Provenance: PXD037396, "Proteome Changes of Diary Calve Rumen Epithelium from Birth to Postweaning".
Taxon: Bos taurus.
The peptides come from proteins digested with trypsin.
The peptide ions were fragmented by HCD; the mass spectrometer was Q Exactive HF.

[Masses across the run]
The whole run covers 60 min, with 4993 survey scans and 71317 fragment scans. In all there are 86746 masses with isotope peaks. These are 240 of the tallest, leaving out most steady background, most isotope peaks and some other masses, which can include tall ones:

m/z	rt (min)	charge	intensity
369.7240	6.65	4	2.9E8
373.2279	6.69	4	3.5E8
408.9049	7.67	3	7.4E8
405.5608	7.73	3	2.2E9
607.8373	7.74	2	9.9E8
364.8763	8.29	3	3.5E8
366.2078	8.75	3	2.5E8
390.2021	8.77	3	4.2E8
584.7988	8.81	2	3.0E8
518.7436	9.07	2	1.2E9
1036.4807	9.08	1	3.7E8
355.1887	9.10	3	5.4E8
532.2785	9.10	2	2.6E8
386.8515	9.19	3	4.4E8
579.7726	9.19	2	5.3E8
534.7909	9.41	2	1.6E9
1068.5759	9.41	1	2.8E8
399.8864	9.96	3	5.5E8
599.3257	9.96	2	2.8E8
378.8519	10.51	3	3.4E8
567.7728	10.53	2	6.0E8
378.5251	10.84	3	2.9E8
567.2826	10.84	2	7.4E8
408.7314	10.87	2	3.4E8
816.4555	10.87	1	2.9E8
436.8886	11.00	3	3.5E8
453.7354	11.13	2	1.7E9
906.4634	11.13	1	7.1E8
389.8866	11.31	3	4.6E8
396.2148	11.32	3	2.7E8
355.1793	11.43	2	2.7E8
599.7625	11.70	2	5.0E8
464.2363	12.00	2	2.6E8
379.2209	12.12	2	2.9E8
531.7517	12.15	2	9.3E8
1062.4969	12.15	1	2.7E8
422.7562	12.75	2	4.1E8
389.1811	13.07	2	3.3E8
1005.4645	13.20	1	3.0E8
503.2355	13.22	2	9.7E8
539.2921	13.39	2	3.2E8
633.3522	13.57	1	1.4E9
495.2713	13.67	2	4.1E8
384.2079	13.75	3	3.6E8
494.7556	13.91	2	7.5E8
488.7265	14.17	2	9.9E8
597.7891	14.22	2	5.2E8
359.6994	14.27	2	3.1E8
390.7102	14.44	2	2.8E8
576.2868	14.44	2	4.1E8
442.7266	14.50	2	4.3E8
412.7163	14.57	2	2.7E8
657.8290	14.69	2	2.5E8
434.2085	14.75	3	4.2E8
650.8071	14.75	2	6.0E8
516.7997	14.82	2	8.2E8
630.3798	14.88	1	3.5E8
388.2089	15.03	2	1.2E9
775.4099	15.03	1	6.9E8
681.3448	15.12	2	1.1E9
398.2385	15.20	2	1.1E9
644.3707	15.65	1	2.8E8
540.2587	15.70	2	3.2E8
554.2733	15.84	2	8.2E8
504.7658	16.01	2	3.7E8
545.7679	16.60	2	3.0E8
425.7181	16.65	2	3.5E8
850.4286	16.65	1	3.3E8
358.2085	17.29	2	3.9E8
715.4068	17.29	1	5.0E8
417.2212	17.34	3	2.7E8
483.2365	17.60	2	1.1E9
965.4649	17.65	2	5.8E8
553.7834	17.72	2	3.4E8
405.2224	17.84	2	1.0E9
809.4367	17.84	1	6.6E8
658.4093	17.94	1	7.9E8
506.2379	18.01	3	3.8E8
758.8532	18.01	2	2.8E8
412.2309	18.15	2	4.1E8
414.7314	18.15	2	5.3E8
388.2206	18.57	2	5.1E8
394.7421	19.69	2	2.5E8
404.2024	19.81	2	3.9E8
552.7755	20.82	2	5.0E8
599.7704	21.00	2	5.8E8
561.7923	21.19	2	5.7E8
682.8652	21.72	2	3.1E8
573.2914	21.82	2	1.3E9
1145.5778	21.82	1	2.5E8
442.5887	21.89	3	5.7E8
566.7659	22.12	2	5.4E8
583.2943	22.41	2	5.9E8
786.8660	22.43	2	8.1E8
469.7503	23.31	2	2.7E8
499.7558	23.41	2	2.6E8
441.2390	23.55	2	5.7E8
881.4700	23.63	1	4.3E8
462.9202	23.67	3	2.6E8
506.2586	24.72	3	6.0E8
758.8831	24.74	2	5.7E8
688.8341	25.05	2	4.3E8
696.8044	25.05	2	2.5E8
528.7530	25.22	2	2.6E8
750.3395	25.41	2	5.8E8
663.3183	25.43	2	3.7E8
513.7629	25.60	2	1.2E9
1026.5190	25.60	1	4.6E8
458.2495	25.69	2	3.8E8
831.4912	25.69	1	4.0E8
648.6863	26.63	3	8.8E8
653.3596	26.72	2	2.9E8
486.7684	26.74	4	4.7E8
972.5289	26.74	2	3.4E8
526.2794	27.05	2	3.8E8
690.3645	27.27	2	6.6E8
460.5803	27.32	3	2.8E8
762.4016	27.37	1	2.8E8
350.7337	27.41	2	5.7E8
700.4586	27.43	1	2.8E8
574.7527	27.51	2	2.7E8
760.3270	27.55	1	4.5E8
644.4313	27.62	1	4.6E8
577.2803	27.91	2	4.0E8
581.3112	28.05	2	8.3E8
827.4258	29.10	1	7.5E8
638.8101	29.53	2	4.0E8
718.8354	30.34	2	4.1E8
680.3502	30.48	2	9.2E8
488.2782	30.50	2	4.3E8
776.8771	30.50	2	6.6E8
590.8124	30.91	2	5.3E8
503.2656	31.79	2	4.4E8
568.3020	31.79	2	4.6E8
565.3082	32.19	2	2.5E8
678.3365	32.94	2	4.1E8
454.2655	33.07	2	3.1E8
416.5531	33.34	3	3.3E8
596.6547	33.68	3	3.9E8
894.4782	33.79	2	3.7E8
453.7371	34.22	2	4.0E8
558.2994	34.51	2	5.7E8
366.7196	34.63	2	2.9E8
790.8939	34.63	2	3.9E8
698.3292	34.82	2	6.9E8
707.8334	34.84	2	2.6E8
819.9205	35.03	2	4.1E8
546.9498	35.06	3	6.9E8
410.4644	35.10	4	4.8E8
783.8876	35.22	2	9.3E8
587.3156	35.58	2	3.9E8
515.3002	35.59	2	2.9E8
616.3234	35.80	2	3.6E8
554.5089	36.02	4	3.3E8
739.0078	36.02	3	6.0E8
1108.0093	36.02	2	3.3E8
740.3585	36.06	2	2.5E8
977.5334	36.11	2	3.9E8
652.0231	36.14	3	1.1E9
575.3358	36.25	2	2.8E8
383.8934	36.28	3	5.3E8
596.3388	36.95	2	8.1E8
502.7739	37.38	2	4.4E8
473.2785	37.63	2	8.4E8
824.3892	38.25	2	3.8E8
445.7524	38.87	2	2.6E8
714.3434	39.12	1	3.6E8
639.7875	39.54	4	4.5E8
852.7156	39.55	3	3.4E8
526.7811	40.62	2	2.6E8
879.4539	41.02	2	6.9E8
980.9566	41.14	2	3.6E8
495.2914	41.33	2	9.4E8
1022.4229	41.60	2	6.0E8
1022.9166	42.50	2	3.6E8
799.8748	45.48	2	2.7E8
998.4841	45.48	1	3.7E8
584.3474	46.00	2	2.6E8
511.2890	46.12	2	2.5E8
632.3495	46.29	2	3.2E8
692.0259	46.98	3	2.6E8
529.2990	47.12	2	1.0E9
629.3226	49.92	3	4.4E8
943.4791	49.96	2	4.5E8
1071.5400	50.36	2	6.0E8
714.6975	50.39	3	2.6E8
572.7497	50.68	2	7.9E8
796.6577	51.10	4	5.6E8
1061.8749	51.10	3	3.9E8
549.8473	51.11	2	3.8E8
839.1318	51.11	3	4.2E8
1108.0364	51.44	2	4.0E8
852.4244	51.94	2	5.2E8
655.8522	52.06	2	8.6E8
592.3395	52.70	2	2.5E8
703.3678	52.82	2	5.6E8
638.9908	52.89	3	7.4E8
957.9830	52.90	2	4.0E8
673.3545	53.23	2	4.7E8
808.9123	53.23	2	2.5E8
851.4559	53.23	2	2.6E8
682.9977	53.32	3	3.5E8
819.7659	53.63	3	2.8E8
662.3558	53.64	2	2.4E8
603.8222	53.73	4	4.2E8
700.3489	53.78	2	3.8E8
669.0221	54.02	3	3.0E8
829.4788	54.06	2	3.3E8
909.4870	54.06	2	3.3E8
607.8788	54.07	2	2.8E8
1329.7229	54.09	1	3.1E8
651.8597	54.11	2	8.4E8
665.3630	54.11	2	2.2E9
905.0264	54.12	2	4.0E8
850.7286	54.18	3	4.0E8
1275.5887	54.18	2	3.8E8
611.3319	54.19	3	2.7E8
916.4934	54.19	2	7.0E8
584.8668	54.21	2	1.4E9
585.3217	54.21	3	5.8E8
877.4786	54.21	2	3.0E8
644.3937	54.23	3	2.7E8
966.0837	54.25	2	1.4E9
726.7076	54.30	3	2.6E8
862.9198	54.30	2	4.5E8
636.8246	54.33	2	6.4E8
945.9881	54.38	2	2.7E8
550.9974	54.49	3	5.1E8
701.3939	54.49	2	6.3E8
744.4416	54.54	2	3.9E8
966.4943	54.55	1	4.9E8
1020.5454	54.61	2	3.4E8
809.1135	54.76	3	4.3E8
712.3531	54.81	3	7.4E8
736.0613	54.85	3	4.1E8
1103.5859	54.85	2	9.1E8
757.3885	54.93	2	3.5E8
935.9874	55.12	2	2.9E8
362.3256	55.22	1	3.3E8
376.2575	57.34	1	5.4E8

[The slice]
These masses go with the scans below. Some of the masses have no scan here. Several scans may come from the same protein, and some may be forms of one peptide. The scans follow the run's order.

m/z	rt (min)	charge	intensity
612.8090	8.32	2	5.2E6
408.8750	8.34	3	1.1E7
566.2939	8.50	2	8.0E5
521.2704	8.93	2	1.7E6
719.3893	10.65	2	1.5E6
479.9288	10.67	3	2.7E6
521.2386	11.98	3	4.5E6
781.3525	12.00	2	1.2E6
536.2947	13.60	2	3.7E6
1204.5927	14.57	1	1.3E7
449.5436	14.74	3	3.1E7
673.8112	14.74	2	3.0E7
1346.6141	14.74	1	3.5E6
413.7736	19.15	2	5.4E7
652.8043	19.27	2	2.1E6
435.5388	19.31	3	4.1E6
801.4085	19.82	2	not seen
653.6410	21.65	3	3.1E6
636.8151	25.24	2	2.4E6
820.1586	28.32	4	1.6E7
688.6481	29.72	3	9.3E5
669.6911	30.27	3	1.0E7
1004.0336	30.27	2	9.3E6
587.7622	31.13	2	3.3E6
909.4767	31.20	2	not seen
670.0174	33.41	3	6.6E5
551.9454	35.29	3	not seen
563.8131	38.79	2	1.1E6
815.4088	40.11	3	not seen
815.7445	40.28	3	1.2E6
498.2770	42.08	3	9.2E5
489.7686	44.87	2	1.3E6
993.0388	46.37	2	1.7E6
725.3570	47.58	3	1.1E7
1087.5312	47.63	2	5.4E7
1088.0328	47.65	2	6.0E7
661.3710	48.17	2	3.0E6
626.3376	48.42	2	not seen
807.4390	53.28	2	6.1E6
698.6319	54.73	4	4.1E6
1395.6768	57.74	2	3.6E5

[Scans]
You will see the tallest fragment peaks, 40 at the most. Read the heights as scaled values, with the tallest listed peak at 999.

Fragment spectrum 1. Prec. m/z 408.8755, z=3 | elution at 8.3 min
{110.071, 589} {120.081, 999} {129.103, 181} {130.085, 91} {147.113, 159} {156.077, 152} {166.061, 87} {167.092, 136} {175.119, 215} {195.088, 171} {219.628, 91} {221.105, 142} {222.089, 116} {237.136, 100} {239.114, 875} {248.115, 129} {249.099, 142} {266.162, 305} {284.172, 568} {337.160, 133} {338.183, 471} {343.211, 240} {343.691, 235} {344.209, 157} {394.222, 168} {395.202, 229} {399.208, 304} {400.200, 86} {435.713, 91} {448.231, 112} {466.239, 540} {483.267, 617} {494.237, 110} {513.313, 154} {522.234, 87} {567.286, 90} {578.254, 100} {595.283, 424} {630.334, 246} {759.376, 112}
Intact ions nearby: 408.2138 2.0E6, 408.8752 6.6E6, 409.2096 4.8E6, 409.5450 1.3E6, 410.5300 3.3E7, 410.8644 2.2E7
Assignments: 147.113 -> y1 +K; 284.172 -> y2 +H; 483.267 -> y4 +AQ; 630.334 -> y5 +F; 759.376 -> y6 +E; 239.114 -> b2 +TH; 338.183 -> b3 +V; 466.239 -> b4 +Q; 595.283 -> b5 +E; 129.103 -> y1-H2O; 130.085 -> y1-NH3; 266.162 -> y2-H2O; 394.222 -> y3-H2O; 395.202 -> y3-NH3; 435.713 -> y7-NH3++; 221.105 -> b2-H2O; 448.231 -> b4-H2O; 578.254 -> b5-NH3; 567.286 -> a5; 237.136 -> internal HV; 337.160 -> internal AQH; 494.237 -> internal HVQE; 110.071 -> Imm-H; 120.081 -> Imm-F
Suggested sequence: THVQEFAQHK, 99%
From: Kinectin 1 (KTN1, A0AAA9SFW6)

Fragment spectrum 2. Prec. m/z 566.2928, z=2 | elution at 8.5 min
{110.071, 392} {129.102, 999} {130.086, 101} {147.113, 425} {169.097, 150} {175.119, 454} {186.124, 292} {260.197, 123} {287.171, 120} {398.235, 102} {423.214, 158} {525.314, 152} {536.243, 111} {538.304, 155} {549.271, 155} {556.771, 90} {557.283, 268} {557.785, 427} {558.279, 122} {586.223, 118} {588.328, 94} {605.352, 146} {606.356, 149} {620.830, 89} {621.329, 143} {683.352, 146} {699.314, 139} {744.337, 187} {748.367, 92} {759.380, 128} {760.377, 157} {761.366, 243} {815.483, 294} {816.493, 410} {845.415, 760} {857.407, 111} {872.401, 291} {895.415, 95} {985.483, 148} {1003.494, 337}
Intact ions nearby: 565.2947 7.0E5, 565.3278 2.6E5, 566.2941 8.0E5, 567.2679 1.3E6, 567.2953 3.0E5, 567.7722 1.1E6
Assignments: 147.113 -> y1 +K; 260.197 -> y2 +I; 588.328 -> y5 +AEQ; 748.367 -> y6 +C(+57.02); 845.415 -> y7 +P; 423.214 -> y7++; 1003.494 -> y9 +GT; 186.124 -> b2 +KG; 287.171 -> b3 +T; 744.337 -> b7; 872.401 -> b8 +Q; 985.483 -> b9 +I; 129.102 -> y1-H2O; 130.086 -> y1-NH3; 169.097 -> b2-NH3; 557.283 -> precursor-H2O++; 557.785 -> precursor-NH3++; 699.314 -> internal PC(+57.02)AEQI
Suggested sequence: KGTPC(+57.02)AEQIK, 99%
From: BRCA2 and CDKN1A-interacting protein (BCCIP, Q2NL37)

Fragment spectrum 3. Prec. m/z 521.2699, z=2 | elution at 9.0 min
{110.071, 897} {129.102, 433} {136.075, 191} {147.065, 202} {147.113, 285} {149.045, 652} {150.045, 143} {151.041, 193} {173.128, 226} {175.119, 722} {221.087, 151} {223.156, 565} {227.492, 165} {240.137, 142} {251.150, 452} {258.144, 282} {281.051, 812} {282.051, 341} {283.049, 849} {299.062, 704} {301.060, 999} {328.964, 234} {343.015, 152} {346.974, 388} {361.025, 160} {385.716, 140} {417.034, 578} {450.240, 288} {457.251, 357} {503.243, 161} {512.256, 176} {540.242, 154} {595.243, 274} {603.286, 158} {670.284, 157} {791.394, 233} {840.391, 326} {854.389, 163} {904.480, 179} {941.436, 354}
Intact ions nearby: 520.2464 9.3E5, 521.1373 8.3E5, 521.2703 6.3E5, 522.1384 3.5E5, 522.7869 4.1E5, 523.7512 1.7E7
Assignments: 147.113 -> y1 +K; 791.394 -> y7; 904.480 -> y8 +L; 251.150 -> b2 +HL; 540.242 -> b5 +SDS; 129.102 -> y1-H2O; 258.144 -> y2-NH3; 223.156 -> a2; 110.071 -> Imm-H
Suggested sequence: HLSDSINQK, 99%
From: Mitochondrial inner membrane m-AAA protease component AFG3L2 (AFG3L2, Q2KJI7)

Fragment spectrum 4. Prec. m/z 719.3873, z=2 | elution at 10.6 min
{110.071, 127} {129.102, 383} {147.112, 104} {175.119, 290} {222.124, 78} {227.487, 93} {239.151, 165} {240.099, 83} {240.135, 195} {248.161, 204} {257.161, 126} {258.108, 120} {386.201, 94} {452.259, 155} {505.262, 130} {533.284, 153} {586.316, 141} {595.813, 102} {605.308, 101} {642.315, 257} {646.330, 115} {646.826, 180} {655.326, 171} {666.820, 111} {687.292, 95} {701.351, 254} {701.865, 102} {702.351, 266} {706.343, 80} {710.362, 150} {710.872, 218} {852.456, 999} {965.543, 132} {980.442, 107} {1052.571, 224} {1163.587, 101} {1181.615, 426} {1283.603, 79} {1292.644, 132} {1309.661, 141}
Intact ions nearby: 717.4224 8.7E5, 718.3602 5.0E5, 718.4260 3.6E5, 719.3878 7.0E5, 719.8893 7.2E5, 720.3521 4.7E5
Assignments: 147.112 -> y1 +K; 248.161 -> y2 +T; 505.262 -> y4 +QE; 642.315 -> y5 +H; 852.456 -> y7 +PL; 965.543 -> y8 +L; 1052.571 -> y9 +S; 1181.615 -> y10 +E; 1309.661 -> y11 +Q; 257.161 -> b2 +KQ; 386.201 -> b3 +E; 586.316 -> b5 +SL; 595.813 -> b10++; 646.330 -> b11++ +T; 129.102 -> y1-H2O; 1163.587 -> y10-H2O; 1292.644 -> y11-NH3; 646.826 -> y11-NH3++; 239.151 -> b2-H2O; 240.135 -> b2-NH3; 710.872 -> precursor-NH3++; 240.099 -> internal QE-H2O; 258.108 -> internal QE; 110.071 -> Imm-H
Suggested sequence: KQESLPLHQETK, 99%
From: Kinectin 1 (KTN1, A0AAA9SFW6)

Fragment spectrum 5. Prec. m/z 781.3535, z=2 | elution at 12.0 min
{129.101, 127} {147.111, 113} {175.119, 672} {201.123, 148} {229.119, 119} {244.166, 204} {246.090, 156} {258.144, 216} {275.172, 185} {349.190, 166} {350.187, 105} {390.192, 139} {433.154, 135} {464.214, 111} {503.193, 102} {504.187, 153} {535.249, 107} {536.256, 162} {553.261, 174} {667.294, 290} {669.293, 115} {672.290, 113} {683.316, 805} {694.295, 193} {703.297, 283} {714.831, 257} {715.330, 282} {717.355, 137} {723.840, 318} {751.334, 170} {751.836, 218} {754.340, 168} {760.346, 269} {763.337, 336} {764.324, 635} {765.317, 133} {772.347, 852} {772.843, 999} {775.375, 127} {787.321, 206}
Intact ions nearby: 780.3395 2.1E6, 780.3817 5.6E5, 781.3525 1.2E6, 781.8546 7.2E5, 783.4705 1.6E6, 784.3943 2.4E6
Assignments: 175.119 -> y1 +R; 775.375 -> y5; 723.840 -> y11++; 672.290 -> b6; 787.321 -> b7 +D; 694.295 -> b11++; 714.831 -> y11-H2O++; 715.330 -> y11-NH3++; 772.347 -> precursor-H2O++; 772.843 -> precursor-NH3++
Suggested sequence: DSRPSEDREWER, 90%
From: Eukaryotic translation initiation factor 3 subunit A (EIF3A, E1B7R4)

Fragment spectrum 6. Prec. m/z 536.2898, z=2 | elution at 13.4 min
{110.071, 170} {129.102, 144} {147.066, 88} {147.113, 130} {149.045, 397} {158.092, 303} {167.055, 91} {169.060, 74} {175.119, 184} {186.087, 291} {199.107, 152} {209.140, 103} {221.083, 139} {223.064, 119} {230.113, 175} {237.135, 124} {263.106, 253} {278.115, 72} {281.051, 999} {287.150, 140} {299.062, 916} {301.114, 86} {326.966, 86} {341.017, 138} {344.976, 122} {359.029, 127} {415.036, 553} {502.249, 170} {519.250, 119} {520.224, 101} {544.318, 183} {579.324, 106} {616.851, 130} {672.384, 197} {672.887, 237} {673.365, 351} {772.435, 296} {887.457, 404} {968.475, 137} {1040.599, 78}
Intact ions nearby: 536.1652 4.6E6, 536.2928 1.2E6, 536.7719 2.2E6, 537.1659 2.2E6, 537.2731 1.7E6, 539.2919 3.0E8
Assignments: 147.113 -> y1 +K; 502.249 -> y4 +PEE; 230.113 -> b2 +TQ; 129.102 -> y1-H2O
Suggested sequence: TQVLQPEEK, 30%
From: Mitochondrial inner membrane m-AAA protease component AFG3L2 (AFG3L2, Q2KJI7), if the peptide is right

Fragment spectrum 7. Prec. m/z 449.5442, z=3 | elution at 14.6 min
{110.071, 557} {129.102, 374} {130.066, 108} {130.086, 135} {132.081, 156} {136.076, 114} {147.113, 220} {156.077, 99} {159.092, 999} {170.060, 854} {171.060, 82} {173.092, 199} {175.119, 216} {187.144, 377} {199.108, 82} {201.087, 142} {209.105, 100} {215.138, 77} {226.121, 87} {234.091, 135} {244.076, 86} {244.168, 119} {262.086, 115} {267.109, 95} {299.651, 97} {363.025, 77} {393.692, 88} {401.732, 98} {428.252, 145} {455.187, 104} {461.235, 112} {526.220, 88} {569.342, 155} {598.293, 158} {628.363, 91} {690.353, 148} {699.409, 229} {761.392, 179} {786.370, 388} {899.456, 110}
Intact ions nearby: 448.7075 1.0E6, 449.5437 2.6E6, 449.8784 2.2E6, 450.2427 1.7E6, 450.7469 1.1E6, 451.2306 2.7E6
Assignments: 147.113 -> y1 +K; 461.235 -> y4 +EAN; 598.293 -> y5 +H; 299.651 -> y5++; 786.370 -> y7 +ST; 393.692 -> y7++; 899.456 -> y8 +I; 129.102 -> y1-H2O; 130.086 -> y1-NH3; 455.187 -> internal STHE; 110.071 -> Imm-H; 159.092 -> Imm-W
Suggested sequence: WC(+57.02)TISTHEANK, 99%
From: Serotransferrin (TF, Q29443)

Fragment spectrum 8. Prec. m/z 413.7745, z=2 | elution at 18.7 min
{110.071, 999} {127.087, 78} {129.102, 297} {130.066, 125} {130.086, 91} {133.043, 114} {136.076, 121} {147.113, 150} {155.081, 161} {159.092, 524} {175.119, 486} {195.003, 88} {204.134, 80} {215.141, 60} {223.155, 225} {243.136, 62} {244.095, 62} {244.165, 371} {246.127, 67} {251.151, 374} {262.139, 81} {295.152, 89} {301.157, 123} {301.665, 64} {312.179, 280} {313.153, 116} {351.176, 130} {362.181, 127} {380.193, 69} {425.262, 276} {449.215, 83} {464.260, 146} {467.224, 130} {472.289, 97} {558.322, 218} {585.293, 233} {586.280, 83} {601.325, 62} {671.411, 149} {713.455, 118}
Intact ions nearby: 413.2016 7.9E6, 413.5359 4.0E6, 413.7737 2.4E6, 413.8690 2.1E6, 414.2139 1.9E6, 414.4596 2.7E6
Assignments: 147.113 -> y1 +K; 244.165 -> y2 +P; 243.136 -> b2 +Q(+0.98)I; 129.102 -> y1-H2O; 130.086 -> y1-NH3; 215.141 -> a2
Suggested sequence: Q(+0.98)IKVIPK, 30%
From: Polyadenylate-binding protein 2 (PABPN1, Q28165), if the peptide is right

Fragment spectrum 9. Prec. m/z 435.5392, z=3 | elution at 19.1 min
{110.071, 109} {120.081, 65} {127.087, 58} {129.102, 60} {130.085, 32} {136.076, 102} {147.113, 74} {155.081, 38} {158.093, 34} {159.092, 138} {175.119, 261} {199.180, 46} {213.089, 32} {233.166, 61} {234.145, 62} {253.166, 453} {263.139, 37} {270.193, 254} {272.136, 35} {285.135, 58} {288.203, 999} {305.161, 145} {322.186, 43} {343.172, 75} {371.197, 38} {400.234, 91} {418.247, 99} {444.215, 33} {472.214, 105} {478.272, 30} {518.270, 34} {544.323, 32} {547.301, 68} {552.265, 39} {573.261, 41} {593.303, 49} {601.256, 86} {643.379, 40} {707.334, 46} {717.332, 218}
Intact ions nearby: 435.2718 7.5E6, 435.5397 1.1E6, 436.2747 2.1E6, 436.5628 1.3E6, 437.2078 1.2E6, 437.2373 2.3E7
Assignments: 147.113 -> y1 +K; 234.145 -> y2 +S; 371.197 -> y3 +H; 518.270 -> y4 +F; 272.136 -> b2 +RD; 343.172 -> b3 +A; 472.214 -> b4 +E; 601.256 -> b5 +E; 129.102 -> y1-H2O; 130.085 -> y1-NH3; 573.261 -> a5; 110.071 -> Imm-H; 120.081 -> Imm-F; 159.092 -> Imm-W
Suggested sequence: RDAEEWFHSK, 99%
From: IF rod domain-containing protein (KRT13, A0A3Q1LJB2)

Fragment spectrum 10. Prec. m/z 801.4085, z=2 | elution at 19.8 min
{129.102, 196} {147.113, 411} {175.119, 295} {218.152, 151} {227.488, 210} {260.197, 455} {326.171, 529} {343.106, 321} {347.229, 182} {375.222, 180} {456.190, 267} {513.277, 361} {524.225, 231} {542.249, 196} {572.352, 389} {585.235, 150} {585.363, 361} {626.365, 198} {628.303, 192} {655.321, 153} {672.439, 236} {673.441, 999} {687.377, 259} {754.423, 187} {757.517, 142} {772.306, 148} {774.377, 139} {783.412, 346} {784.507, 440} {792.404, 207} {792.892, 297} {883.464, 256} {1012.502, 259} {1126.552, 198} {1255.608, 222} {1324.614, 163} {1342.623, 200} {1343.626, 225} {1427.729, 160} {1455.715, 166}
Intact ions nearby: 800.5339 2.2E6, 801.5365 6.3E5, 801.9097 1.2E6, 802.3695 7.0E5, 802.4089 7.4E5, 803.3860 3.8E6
Assignments: 147.113 -> y1 +K; 260.197 -> y2 +L; 347.229 -> y3 +S; 513.277 -> b4; 626.365 -> b5 +L; 754.423 -> b6 +Q; 883.464 -> b7 +E; 1012.502 -> b8 +E; 1126.552 -> b9 +N; 1255.608 -> b10 +E; 628.303 -> b10++; 1342.623 -> b11 +S; 1455.715 -> b12 +L; 129.102 -> y1-H2O; 1427.729 -> y12-H2O; 1324.614 -> b11-H2O; 792.404 -> precursor-H2O++; 792.892 -> precursor-NH3++; 1343.626 -> b11 M+1
Suggested sequence: RLQDLQEENESLK, 99%
From: Kinectin 1 (KTN1, A0AAA9SFW6)

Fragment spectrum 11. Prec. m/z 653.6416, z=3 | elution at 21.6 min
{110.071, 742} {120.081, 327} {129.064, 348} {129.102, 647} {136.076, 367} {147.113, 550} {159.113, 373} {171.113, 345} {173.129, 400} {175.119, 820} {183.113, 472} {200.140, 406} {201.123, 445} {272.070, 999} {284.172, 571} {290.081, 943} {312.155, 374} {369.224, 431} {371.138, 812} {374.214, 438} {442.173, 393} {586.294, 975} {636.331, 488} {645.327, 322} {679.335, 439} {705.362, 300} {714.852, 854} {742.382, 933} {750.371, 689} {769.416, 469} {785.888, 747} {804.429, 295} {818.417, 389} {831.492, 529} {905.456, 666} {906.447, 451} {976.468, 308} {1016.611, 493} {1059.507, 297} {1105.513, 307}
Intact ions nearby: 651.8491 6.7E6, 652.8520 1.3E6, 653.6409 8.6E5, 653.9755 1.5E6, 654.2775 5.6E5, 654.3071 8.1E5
Assignments: 147.113 -> y1 +K; 284.172 -> y2 +H; 769.416 -> y6; 679.335 -> y12++; 714.852 -> y13++ +A; 750.371 -> y14++ +A; 785.888 -> y15++ +A; 290.081 -> b2 +EC(+57.02); 129.102 -> y1-H2O; 272.070 -> b2-H2O; 371.138 -> b3-H2O; 442.173 -> b4-H2O; 171.113 -> internal VA; 110.071 -> Imm-H
Suggested sequence: EC(+57.02)VAAASGSEEVKDLEHK, 90%
From: Kinectin 1 (KTN1, A0AAA9SFW6)

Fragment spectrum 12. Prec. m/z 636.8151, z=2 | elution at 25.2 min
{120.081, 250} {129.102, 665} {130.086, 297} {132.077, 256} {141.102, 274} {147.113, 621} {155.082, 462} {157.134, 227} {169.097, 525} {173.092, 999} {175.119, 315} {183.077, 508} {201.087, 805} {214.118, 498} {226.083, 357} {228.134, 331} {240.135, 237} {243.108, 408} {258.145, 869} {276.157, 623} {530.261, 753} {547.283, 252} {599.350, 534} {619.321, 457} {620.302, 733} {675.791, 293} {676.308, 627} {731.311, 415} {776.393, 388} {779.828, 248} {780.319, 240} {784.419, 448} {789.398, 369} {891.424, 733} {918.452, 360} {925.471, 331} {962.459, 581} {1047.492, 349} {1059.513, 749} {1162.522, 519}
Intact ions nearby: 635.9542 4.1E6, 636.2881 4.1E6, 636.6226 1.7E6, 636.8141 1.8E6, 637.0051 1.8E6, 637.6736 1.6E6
Assignments: 147.113 -> y1 +K; 276.157 -> y2 +E; 776.393 -> y7; 891.424 -> y8 +D; 962.459 -> y9 +A; 1059.513 -> y10 +P; 530.261 -> y10++; 214.118 -> b2 +VN; 129.102 -> y1-H2O; 130.086 -> y1-NH3; 258.145 -> y2-H2O
Suggested sequence: VNPADGGC(+57.02)LLEK, 99%
From: Ester hydrolase C11orf54 homolog (Q2HJH3)
Likely co-fragmented peptide: EAINQGMDEELERDEK (3+, m/z 635.95): 201.087 -> b2; 547.283 -> y4; 918.452 -> y7; 1047.492 -> y8; 1162.522 -> y9

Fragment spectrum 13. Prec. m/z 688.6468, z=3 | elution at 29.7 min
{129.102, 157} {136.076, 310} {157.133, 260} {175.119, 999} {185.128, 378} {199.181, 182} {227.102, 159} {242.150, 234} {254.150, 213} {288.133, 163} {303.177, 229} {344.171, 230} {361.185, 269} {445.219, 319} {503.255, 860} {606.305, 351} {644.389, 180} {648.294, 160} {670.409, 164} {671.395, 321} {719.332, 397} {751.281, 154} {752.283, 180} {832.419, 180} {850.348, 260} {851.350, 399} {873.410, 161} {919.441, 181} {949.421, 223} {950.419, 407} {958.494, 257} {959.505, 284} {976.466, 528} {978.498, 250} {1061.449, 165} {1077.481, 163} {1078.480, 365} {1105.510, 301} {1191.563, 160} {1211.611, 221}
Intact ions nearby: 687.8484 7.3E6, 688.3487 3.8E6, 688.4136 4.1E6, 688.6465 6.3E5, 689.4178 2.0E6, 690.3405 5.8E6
Assignments: 175.119 -> y1 +R; 873.410 -> y6; 1211.611 -> y9 +PQI; 606.305 -> y9++; 719.332 -> y11-NH3++; 136.076 -> Imm-Y
Suggested sequence: YGPEYQDPQIDKEYYR, 60%
From: Small ribosomal subunit protein uS7m (MRPS7, Q3T040), if the peptide is right
Likely co-fragmented peptide: ASLEGSLAETENR (2+, m/z 688.84): 648.294 -> y5; 832.419 -> y7; 976.466 -> y9; 1105.510 -> y10

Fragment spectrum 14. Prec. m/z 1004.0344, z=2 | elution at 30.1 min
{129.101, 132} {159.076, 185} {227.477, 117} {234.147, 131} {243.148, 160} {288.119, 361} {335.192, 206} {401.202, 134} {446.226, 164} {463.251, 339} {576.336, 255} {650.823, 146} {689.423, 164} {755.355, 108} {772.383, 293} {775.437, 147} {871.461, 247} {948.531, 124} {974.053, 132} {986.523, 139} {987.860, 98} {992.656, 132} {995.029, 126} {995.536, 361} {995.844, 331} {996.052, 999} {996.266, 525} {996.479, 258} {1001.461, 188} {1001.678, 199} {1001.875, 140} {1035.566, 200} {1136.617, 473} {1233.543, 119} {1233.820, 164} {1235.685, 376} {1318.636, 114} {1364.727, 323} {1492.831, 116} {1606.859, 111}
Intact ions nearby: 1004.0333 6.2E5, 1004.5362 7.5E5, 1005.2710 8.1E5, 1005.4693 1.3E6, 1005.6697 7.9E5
Assignments: 234.147 -> y2 +SK; 335.192 -> y3 +T; 463.251 -> y4 +Q; 576.336 -> y5 +I; 689.423 -> y6 +L; 948.531 -> y9 +STA; 1035.566 -> y10 +S; 1136.617 -> y11 +T; 1235.685 -> y12 +V; 1364.727 -> y13 +E; 1492.831 -> y14 +K; 1606.859 -> y15 +N; 159.076 -> b2 +SA; 288.119 -> b3 +E; 401.202 -> b4 +L; 772.383 -> b7 +NKE; 871.461 -> b8 +V; 1318.636 -> b13; 129.101 -> y1-H2O; 446.226 -> y4-NH3; 755.355 -> b7-NH3; 650.823 -> b13-H2O++; 995.029 -> precursor-H2O++
Suggested sequence: SAELNKEVTSSTALIQTSK, 99%
From: IF rod domain-containing protein (KRT13, A0A3Q1LJB2)

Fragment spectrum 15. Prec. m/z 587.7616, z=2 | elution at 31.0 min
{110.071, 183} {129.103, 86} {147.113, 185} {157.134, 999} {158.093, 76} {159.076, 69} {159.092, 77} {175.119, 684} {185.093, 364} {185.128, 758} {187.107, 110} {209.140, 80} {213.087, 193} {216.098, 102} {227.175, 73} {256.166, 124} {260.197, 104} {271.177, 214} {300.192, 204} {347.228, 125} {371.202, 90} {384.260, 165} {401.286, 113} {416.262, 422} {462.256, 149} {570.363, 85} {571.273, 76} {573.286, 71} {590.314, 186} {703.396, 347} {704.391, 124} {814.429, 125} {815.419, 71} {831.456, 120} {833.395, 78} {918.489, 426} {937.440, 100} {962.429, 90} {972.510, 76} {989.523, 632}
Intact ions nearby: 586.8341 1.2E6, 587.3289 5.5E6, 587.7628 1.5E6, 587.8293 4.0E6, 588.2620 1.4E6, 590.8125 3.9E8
Assignments: -
Suggested sequence: no reliable match

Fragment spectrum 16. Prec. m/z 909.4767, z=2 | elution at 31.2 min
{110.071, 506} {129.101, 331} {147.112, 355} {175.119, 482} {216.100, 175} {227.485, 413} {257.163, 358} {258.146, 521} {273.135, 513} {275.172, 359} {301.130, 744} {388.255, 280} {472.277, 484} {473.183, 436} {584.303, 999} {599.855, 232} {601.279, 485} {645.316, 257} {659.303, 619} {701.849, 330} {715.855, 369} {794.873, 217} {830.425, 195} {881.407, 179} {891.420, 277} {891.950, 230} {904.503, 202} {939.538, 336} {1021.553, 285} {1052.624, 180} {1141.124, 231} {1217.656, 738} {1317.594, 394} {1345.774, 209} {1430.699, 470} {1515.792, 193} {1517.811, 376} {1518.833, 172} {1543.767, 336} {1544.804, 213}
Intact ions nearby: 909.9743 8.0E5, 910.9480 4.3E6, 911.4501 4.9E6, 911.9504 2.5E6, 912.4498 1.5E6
Assignments: 147.112 -> y1 +K; 275.172 -> y2 +Q; 388.255 -> y3 +I; 1021.553 -> y10; 1217.656 -> y12 +PV; 1345.774 -> y13 +K; 1517.811 -> y15 +GD; 301.130 -> b2 +HY; 473.183 -> b4 +GD; 601.279 -> b5 +K; 1317.594 -> b13; 659.303 -> b13++; 1430.699 -> b14 +I; 715.855 -> b14++; 1543.767 -> b15 +I; 129.101 -> y1-H2O; 257.163 -> y2-H2O; 258.146 -> y2-NH3; 273.135 -> a2; 110.071 -> Imm-H
Suggested sequence: HYGDKPVGMGGAFIIQK, 99%
From: Ester hydrolase C11orf54 homolog (Q2HJH3)

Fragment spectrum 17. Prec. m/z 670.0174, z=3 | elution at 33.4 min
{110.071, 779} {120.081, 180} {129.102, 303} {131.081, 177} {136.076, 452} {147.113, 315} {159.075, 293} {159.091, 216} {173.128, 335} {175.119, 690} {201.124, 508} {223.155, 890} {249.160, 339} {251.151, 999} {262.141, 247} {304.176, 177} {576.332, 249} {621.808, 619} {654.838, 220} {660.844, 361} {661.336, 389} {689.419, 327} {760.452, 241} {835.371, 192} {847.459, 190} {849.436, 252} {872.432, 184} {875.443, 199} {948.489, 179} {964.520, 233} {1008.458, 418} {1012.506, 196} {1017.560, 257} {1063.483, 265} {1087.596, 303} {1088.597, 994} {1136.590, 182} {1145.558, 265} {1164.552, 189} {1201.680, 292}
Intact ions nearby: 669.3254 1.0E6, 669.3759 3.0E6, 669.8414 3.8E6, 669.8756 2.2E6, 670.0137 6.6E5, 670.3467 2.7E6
Compared with scan 14, this peptide measures about 0.98 Da heavier. Shared peaks include that scan's b2, y5 and y6. Moved by the same mass: scan 14's b8 to 872.432.
Assignments: 147.113 -> y1 +K; 576.332 -> y5; 689.419 -> y6 +L; 760.452 -> y7 +A; 159.075 -> b2 +SA; 872.432 -> b8; 129.102 -> y1-H2O; 1017.560 -> y10-H2O; 131.081 -> a2
Suggested sequence: SAELN(+0.98)KEVTSSTALIQTSK, 80%
From: IF rod domain-containing protein (KRT13, A0A3Q1LJB2), if the peptide is right

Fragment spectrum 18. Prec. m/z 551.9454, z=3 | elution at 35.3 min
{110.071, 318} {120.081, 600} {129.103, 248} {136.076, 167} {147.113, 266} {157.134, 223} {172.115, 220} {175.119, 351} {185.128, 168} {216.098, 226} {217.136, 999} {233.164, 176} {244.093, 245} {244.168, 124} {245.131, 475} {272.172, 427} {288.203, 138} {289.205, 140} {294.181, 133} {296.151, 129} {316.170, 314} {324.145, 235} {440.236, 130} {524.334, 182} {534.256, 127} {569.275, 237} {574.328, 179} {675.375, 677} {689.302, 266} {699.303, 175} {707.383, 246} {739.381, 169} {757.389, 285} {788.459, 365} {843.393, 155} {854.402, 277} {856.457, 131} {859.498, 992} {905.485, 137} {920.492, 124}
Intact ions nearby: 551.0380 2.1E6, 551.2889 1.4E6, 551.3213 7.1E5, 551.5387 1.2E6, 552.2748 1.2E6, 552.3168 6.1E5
Assignments: 175.119 -> y1 +R; 440.236 -> y3 +HQ; 569.275 -> y4 +E; 739.381 -> y6 +AV; 854.402 -> y7 +D; 244.093 -> b2 +NE; 216.098 -> a2; 110.071 -> Imm-H
Suggested sequence: NELDSLKDAVEHQR, 90%
From: Kinectin 1 (KTN1, A0AAA9SFW6)

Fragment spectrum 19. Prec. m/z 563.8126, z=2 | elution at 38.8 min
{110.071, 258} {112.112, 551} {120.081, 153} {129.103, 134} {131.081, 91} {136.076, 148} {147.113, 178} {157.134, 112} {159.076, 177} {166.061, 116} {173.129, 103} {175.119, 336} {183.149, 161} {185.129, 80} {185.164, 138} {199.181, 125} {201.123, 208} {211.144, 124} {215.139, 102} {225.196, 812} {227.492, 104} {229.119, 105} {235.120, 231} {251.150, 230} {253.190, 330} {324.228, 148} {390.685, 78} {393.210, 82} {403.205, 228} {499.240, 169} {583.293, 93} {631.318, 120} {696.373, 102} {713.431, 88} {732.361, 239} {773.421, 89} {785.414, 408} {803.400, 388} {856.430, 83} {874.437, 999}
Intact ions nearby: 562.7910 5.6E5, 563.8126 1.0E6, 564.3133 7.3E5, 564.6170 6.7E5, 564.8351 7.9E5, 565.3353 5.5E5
Assignments: 175.119 -> y1 +R; 403.205 -> y3 +NN; 631.318 -> y5 +ID; 732.361 -> y6 +T; 803.400 -> y7 +A; 874.437 -> y8 +A; 253.190 -> b2 +(+26.02)-IL; 324.228 -> b3 +A; 856.430 -> y8-H2O; 112.112 -> a1; 225.196 -> a2; 157.134 -> internal LA-CO; 185.129 -> internal LA; 201.123 -> internal ID-CO; 215.139 -> internal TI; 229.119 -> internal ID
Suggested sequence: (+26.02)-ILAATIDNNR, 80%
From: IF rod domain-containing protein (KRT13, A0A3Q1LJB2), if the peptide is right

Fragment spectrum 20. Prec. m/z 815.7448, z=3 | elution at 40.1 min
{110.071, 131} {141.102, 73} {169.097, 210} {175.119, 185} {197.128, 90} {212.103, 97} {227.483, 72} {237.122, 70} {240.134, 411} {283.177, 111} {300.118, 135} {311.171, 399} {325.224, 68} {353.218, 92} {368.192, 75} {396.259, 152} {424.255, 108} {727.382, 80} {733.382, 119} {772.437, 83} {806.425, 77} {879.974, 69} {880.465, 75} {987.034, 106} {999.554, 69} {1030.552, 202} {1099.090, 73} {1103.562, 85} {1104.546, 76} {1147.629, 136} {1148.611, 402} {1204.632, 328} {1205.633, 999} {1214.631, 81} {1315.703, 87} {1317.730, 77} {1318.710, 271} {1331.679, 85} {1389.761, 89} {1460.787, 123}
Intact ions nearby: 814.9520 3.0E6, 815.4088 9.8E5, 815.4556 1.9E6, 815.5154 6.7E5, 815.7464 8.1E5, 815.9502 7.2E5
Assignments: 175.119 -> y1 +R; 772.437 -> y14++; 879.974 -> y16++ +TN; 987.034 -> y18++ +TL; 1030.552 -> y19++ +S; 1099.090 -> y20++ +H; 110.071 -> Imm-H
Suggested sequence: SC(+57.02)HSTLTNIAMRPGLEGYALPR as its M+1 isotope, 90%
From: a variant or close relative of DNA replication licensing factor MCM5 (MCM5, Q0V8B7)

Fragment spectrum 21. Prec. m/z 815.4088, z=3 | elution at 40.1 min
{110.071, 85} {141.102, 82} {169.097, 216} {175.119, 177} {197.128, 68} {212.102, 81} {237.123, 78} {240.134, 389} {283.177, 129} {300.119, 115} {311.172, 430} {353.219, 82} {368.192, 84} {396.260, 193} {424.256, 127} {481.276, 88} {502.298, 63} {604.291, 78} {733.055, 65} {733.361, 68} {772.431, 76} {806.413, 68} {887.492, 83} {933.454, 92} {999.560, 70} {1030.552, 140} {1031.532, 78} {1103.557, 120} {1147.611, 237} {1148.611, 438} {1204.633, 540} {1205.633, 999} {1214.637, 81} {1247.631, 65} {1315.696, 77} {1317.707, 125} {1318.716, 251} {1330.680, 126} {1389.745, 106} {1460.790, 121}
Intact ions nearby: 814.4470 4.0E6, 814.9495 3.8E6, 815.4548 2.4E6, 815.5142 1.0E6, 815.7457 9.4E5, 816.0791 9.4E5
Assignments: 175.119 -> y1 +R; 772.431 -> y14++; 1030.552 -> y19++; 733.055 -> y20+++ +H; 110.071 -> Imm-H
Suggested sequence: SC(+57.02)HSTLTNIAMRPGLEGYALPR, 55%
From: a variant or close relative of DNA replication licensing factor MCM5 (MCM5, Q0V8B7), if the peptide is right
Likely co-fragmented peptide: APAAIGPYSQAVLVDR (2+, m/z 814.43): 169.097 -> b2; 240.134 -> b3; 311.172 -> b4; 424.256 -> b5; 481.276 -> b6; 502.298 -> y4; 887.492 -> y8; 1147.611 -> y10; 1204.633 -> y11

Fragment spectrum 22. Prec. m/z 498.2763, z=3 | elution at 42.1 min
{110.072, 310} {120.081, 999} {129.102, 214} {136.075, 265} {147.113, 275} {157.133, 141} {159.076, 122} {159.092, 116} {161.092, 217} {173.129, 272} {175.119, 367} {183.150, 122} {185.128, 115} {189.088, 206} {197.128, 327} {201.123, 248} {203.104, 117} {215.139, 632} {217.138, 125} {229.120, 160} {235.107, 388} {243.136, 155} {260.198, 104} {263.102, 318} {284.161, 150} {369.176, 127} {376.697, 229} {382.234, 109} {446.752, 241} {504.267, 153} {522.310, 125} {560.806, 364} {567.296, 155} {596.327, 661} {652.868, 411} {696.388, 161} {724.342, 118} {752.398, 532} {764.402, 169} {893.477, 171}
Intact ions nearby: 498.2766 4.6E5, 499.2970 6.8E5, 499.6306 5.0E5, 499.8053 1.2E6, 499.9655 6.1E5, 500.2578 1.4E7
Assignments: 175.119 -> y1 +R; 382.234 -> y6++; 446.752 -> y7++ +E; 504.267 -> y8++ +D; 560.806 -> y9++ +L; 596.327 -> y10++ +A; 652.868 -> y11++ +L; 696.388 -> y12++ +S; 189.088 -> b2 +TS; 284.161 -> b3-H2O; 161.092 -> a2; 120.081 -> Imm-F
Suggested sequence: TSLALDESLFR(+28.03)GR, 80%
From: Polyadenylate-binding protein 2 (PABPN1, Q28165), if the peptide is right

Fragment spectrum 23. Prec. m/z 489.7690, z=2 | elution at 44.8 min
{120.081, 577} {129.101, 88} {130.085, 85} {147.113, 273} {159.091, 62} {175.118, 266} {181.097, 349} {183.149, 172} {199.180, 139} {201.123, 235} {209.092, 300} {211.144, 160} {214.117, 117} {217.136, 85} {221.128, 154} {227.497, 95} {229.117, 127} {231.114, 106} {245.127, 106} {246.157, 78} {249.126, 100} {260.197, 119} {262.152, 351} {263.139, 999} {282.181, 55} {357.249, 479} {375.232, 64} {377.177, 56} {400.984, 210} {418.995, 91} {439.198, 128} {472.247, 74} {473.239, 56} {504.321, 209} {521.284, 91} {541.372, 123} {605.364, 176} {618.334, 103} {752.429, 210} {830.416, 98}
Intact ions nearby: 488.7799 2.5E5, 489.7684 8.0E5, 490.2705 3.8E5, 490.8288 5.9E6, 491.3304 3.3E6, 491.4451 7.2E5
Assignments: 147.113 -> y1 +K; 260.197 -> y2 +I; 357.249 -> y3 +P; 504.321 -> y4 +F; 605.364 -> y5 +T; 752.429 -> y6 +F; 129.101 -> y1-H2O; 130.085 -> y1-NH3; 209.092 -> b2-H2O; 120.081 -> Imm-F
Suggested sequence: EPFTFPIK, 99%
From: Ester hydrolase C11orf54 homolog (Q2HJH3)

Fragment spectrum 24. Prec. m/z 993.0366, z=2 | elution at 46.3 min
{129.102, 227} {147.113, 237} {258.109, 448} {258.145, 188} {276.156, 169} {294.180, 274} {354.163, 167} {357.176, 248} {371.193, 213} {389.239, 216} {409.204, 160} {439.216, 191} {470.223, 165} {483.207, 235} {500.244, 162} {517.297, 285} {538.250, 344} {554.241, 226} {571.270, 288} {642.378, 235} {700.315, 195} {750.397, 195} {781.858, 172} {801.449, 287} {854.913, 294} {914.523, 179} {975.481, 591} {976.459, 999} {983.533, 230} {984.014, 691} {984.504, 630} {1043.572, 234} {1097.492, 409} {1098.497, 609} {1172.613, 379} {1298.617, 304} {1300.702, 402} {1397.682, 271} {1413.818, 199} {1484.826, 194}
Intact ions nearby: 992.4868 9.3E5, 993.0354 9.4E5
Assignments: 147.113 -> y1 +K; 276.156 -> y2 +E; 389.239 -> y3 +L; 517.297 -> y4 +Q; 801.449 -> y7 +GNI; 914.523 -> y8 +I; 1043.572 -> y9 +E; 1172.613 -> y10 +E; 1300.702 -> y11 +K; 1413.818 -> y12 +L; 1484.826 -> y13 +A; 258.109 -> b2 +QE; 371.193 -> b3 +I; 500.244 -> b4 +E; 571.270 -> b5 +A; 129.102 -> y1-H2O; 258.145 -> y2-H2O; 354.163 -> b3-NH3; 483.207 -> b4-NH3; 554.241 -> b5-NH3; 983.533 -> precursor-H2O++; 984.014 -> precursor-NH3++
Suggested sequence: QEIEALKEEIGNIQLEK as its M+1 isotope, 99%
From: Kinectin 1 (KTN1, A0AAA9SFW6)

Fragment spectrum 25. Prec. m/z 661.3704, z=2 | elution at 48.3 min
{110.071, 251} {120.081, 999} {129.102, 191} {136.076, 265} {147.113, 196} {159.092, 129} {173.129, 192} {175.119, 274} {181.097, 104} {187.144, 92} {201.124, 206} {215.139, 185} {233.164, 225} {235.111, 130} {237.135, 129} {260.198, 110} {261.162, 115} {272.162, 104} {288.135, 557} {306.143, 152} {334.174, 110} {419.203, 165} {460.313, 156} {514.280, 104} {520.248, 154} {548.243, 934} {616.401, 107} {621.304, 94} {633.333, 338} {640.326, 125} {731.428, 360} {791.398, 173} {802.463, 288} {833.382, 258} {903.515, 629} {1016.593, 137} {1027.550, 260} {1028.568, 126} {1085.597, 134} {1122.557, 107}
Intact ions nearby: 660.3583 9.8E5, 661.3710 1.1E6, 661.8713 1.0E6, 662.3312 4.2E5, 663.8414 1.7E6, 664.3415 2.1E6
Assignments: 147.113 -> y1 +K; 260.198 -> y2 +L; 460.313 -> y4 +SL; 616.401 -> y6 +GV; 731.428 -> y7 +N(+0.98); 802.463 -> y8 +A; 903.515 -> y9 +T; 1016.593 -> y10 +I; 306.143 -> b3 +ASF; 129.102 -> y1-H2O; 288.135 -> b3-H2O; 120.081 -> Imm-F
Suggested sequence: ASFITAN(+0.98)GVSLLK, 99%
From: Protein unc-45 homolog A (UNC45A, A5PKJ5)

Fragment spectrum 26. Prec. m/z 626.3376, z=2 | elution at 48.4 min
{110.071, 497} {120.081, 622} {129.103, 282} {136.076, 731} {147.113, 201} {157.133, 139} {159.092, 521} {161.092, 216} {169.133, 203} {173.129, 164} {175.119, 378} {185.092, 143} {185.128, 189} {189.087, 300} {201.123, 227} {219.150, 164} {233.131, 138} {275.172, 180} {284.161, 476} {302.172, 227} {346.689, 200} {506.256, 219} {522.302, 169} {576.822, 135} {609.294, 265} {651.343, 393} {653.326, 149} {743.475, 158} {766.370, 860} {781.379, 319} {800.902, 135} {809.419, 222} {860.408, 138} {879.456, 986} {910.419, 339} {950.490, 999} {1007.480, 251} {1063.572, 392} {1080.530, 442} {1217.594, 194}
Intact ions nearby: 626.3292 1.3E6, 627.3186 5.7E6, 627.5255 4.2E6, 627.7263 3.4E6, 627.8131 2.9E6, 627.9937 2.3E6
Assignments: 175.119 -> y1 +R; 522.302 -> y4 +SLF; 651.343 -> y5 +E; 766.370 -> y6 +D; 879.456 -> y7 +L; 950.490 -> y8 +A; 1063.572 -> y9 +L; 189.087 -> b2 +TS; 302.172 -> b3 +L; 284.161 -> b3-H2O; 161.092 -> a2; 157.133 -> internal LA-CO; 173.129 -> internal SL-CO; 185.128 -> internal LA; 201.123 -> internal SL; 120.081 -> Imm-F
Suggested sequence: TSLALDESLFR, 90%
From: Polyadenylate-binding protein 2 (PABPN1, Q28165)

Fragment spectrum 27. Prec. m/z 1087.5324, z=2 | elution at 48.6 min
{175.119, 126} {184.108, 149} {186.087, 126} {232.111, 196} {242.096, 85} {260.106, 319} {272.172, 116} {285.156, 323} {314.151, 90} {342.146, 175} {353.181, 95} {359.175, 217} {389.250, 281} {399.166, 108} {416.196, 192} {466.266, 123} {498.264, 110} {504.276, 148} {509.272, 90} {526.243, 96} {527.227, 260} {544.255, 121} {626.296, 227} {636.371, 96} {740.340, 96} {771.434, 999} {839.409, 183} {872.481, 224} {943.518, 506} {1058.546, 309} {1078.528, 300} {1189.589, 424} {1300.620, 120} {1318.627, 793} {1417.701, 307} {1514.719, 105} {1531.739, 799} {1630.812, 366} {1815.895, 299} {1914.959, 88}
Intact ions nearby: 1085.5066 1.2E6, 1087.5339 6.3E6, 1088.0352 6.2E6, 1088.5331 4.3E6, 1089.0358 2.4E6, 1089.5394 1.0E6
Assignments: 175.119 -> y1 +R; 389.250 -> y3 +LT; 504.276 -> y4 +D; 771.434 -> y7 +PGI; 872.481 -> y8 +T; 943.518 -> y9 +A; 1058.546 -> y10 +D; 1189.589 -> y11 +M; 1318.627 -> y12 +E; 1417.701 -> y13 +V; 1531.739 -> y14 +N; 1630.812 -> y15 +V; 1815.895 -> y17 +GQ; 1914.959 -> y18 +V; 260.106 -> b2 +QM; 359.175 -> b3 +V; 416.196 -> b4 +G; 544.255 -> b5 +Q; 1300.620 -> y12-H2O; 1514.719 -> y14-NH3; 242.096 -> b2-H2O; 342.146 -> b3-NH3; 399.166 -> b4-NH3; 526.243 -> b5-H2O; 527.227 -> b5-NH3; 626.296 -> b6-NH3; 740.340 -> b7-NH3; 839.409 -> b8-NH3; 232.111 -> a2; 1078.528 -> precursor-H2O++; 186.087 -> internal GQ; 285.156 -> internal VGQ
Suggested sequence: QMVGQVNVEMDATPGIDLTR, 99%
From: IF rod domain-containing protein (KRT13, A0A3Q1LJB2)

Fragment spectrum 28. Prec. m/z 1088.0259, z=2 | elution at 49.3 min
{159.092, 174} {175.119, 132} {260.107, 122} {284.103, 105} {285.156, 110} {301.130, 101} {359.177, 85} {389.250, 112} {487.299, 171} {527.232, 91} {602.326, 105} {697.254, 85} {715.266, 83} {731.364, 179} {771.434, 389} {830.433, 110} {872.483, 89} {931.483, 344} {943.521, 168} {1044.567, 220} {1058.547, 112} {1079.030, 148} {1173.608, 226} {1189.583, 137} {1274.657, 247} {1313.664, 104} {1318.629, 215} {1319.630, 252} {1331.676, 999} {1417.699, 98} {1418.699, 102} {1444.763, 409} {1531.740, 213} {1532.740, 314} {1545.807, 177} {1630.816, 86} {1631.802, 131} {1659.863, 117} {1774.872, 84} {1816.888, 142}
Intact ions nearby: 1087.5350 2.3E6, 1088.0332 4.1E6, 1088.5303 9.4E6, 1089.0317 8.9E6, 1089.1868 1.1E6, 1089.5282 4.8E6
Compared with scan 27, this peptide measures about 0.99 Da heavier. Shared peaks include scan 27's y3, y7, y8, y9, y10, y11, y12 and y13. Moved by the same mass: scan 27's y14 to 1532.740, y15 to 1631.802, y17 to 1816.888.
Assignments: 175.119 -> y1 +R; 389.250 -> y3 +LT; 771.434 -> y7; 872.483 -> y8 +T; 943.521 -> y9 +A; 1058.547 -> y10 +D; 1189.583 -> y11 +M; 1318.629 -> y12 +E; 1417.699 -> y13 +V; 1532.740 -> y14 +N(+0.98); 1631.802 -> y15 +V; 1816.888 -> y17 +GQ; 260.107 -> b2 +QM; 359.177 -> b3 +V; 527.232 -> b5-NH3; 1079.030 -> precursor-H2O++; 285.156 -> internal VGQ; 1319.630 -> y12 M+1; 1418.699 -> y13 M+1
Suggested sequence: QMVGQVN(+0.98)VEMDATPGIDLTR, 55%; or QMVGQ(+0.98)VNVEMDATPGIDLTR, 35%; or QMVGQVNVEMDATPGIDLTR as its M+1 isotope, 5%
From: IF rod domain-containing protein (KRT13, A0A3Q1LJB2)

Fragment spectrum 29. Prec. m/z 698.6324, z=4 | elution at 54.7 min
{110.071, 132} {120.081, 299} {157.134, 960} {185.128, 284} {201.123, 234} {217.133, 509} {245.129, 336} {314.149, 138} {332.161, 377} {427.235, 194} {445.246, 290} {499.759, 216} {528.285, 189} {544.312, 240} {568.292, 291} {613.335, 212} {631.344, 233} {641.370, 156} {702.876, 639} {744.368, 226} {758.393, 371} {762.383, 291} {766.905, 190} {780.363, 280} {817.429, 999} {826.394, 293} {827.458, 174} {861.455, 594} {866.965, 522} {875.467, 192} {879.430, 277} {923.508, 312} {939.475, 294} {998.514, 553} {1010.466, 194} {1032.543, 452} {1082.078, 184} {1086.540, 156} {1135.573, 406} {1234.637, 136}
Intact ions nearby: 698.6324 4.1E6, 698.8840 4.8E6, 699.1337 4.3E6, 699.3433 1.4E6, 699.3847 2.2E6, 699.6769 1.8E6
Assignments: 528.285 -> y5; 641.370 -> y6 +L; 861.455 -> y8 +GY; 998.514 -> y9 +H; 499.759 -> y9++; 1135.573 -> y10 +H; 568.292 -> y10++; 1234.637 -> y11 +V; 702.876 -> y13++ +GL; 766.905 -> y14++ +Q; 817.429 -> y15++ +T; 866.965 -> y16++ +V; 923.508 -> y17++ +L; 1032.543 -> y19++ +SM; 1082.078 -> y20++ +V; 185.128 -> b2 +AL; 758.393 -> y14-NH3++; 157.134 -> a2; 201.123 -> internal SL; 217.133 -> internal PF-CO; 245.129 -> internal PF; 314.149 -> internal PFS-H2O; 332.161 -> internal PFS; 445.246 -> internal LPFS; 544.312 -> internal PFSLV; 631.344 -> internal PFSLVS; 110.071 -> Imm-H; 120.081 -> Imm-F
Suggested sequence: ALPFSLVSMLVTQGLVHHGYLAANPR, 99%
From: OCIA domain-containing protein 2 (OCIAD2, Q3SYY7)

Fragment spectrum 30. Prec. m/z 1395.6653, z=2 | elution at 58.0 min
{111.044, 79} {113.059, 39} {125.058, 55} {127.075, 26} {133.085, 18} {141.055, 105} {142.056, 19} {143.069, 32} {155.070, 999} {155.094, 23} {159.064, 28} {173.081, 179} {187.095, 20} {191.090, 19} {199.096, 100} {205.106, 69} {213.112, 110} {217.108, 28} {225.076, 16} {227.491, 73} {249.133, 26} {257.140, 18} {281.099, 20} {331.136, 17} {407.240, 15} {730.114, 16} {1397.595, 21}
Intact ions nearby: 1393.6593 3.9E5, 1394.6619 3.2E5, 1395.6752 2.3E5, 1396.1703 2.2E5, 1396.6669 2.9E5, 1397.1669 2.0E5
Assignments: -
Suggested sequence: unassigned

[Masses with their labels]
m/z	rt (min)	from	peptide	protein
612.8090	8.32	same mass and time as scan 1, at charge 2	THVQEFAQHK	KTN1
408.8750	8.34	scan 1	THVQEFAQHK	KTN1
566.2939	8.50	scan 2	KGTPC(+57.02)AEQIK	BCCIP
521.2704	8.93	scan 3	HLSDSINQK	AFG3L2
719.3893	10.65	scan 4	KQESLPLHQETK	KTN1
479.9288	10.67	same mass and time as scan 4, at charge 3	KQESLPLHQETK	KTN1
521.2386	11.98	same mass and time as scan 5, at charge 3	DSRPSEDREWER	EIF3A
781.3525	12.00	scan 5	DSRPSEDREWER	EIF3A
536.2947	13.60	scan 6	TQVLQPEEK (only a guess)	AFG3L2, if the peptide is right
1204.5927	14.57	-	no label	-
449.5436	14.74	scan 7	WC(+57.02)TISTHEANK	TF
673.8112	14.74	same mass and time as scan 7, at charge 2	WC(+57.02)TISTHEANK	TF
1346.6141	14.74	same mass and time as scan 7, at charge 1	WC(+57.02)TISTHEANK	TF
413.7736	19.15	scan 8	Q(+0.98)IKVIPK (only a guess)	PABPN1, if the peptide is right
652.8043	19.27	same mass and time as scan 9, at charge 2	RDAEEWFHSK	KRT13
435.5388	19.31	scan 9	RDAEEWFHSK	KRT13
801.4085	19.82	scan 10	RLQDLQEENESLK	KTN1
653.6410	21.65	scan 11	EC(+57.02)VAAASGSEEVKDLEHK	KTN1
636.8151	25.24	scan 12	VNPADGGC(+57.02)LLEK	Ester hydrolase C11orf54 homolog (Q2HJH3)
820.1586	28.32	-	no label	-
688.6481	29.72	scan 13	YGPEYQDPQIDKEYYR (uncertain)	MRPS7, if the peptide is right
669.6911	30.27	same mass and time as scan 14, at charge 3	SAELNKEVTSSTALIQTSK	KRT13
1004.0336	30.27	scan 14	SAELNKEVTSSTALIQTSK	KRT13
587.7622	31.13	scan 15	no label	-
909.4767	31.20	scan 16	HYGDKPVGMGGAFIIQK	Ester hydrolase C11orf54 homolog (Q2HJH3)
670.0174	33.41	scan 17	SAELN(+0.98)KEVTSSTALIQTSK (uncertain)	KRT13, if the peptide is right
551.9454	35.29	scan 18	NELDSLKDAVEHQR	KTN1
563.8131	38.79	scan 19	(+26.02)-ILAATIDNNR (uncertain)	KRT13, if the peptide is right
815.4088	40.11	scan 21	SC(+57.02)HSTLTNIAMRPGLEGYALPR (uncertain)	a variant or close relative of MCM5, if the peptide is right
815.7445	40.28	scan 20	SC(+57.02)HSTLTNIAMRPGLEGYALPR as its M+1 isotope	a variant or close relative of MCM5
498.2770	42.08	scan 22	TSLALDESLFR(+28.03)GR (uncertain)	PABPN1, if the peptide is right
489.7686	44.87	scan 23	EPFTFPIK	Ester hydrolase C11orf54 homolog (Q2HJH3)
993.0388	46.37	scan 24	QEIEALKEEIGNIQLEK as its M+1 isotope	KTN1
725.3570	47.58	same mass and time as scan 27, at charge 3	QMVGQVNVEMDATPGIDLTR	KRT13
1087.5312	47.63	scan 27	QMVGQVNVEMDATPGIDLTR	KRT13
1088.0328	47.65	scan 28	QMVGQVN(+0.98)VEMDATPGIDLTR (modification uncertain)	KRT13
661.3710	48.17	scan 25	ASFITAN(+0.98)GVSLLK	UNC45A
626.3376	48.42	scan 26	TSLALDESLFR	PABPN1
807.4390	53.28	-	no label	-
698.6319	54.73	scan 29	ALPFSLVSMLVTQGLVHHGYLAANPR	OCIAD2
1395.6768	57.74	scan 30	no label	-

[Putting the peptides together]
- Scans 1, 4, 10, 11, 18 and 24: 6 peptides of Kinectin 1 (KTN1, A0AAA9SFW6). These scans cover residues 190-201, 836-852, 896-918, 1013-1026 and 1104-1121 of its 1357 residues.
- Scans 9, 14, 27 and 28: 3 peptides of IF rod domain-containing protein (KRT13, A0A3Q1LJB2). These scans cover residues 249-268 and 286-314 of its 415 residues. Scans 17 and 19 may belong here too.
- Scans 12, 16 and 23: 3 peptides of Ester hydrolase C11orf54 homolog (Q2HJH3). These scans cover residues 44-51, 133-144 and 195-211 of its 315 residues.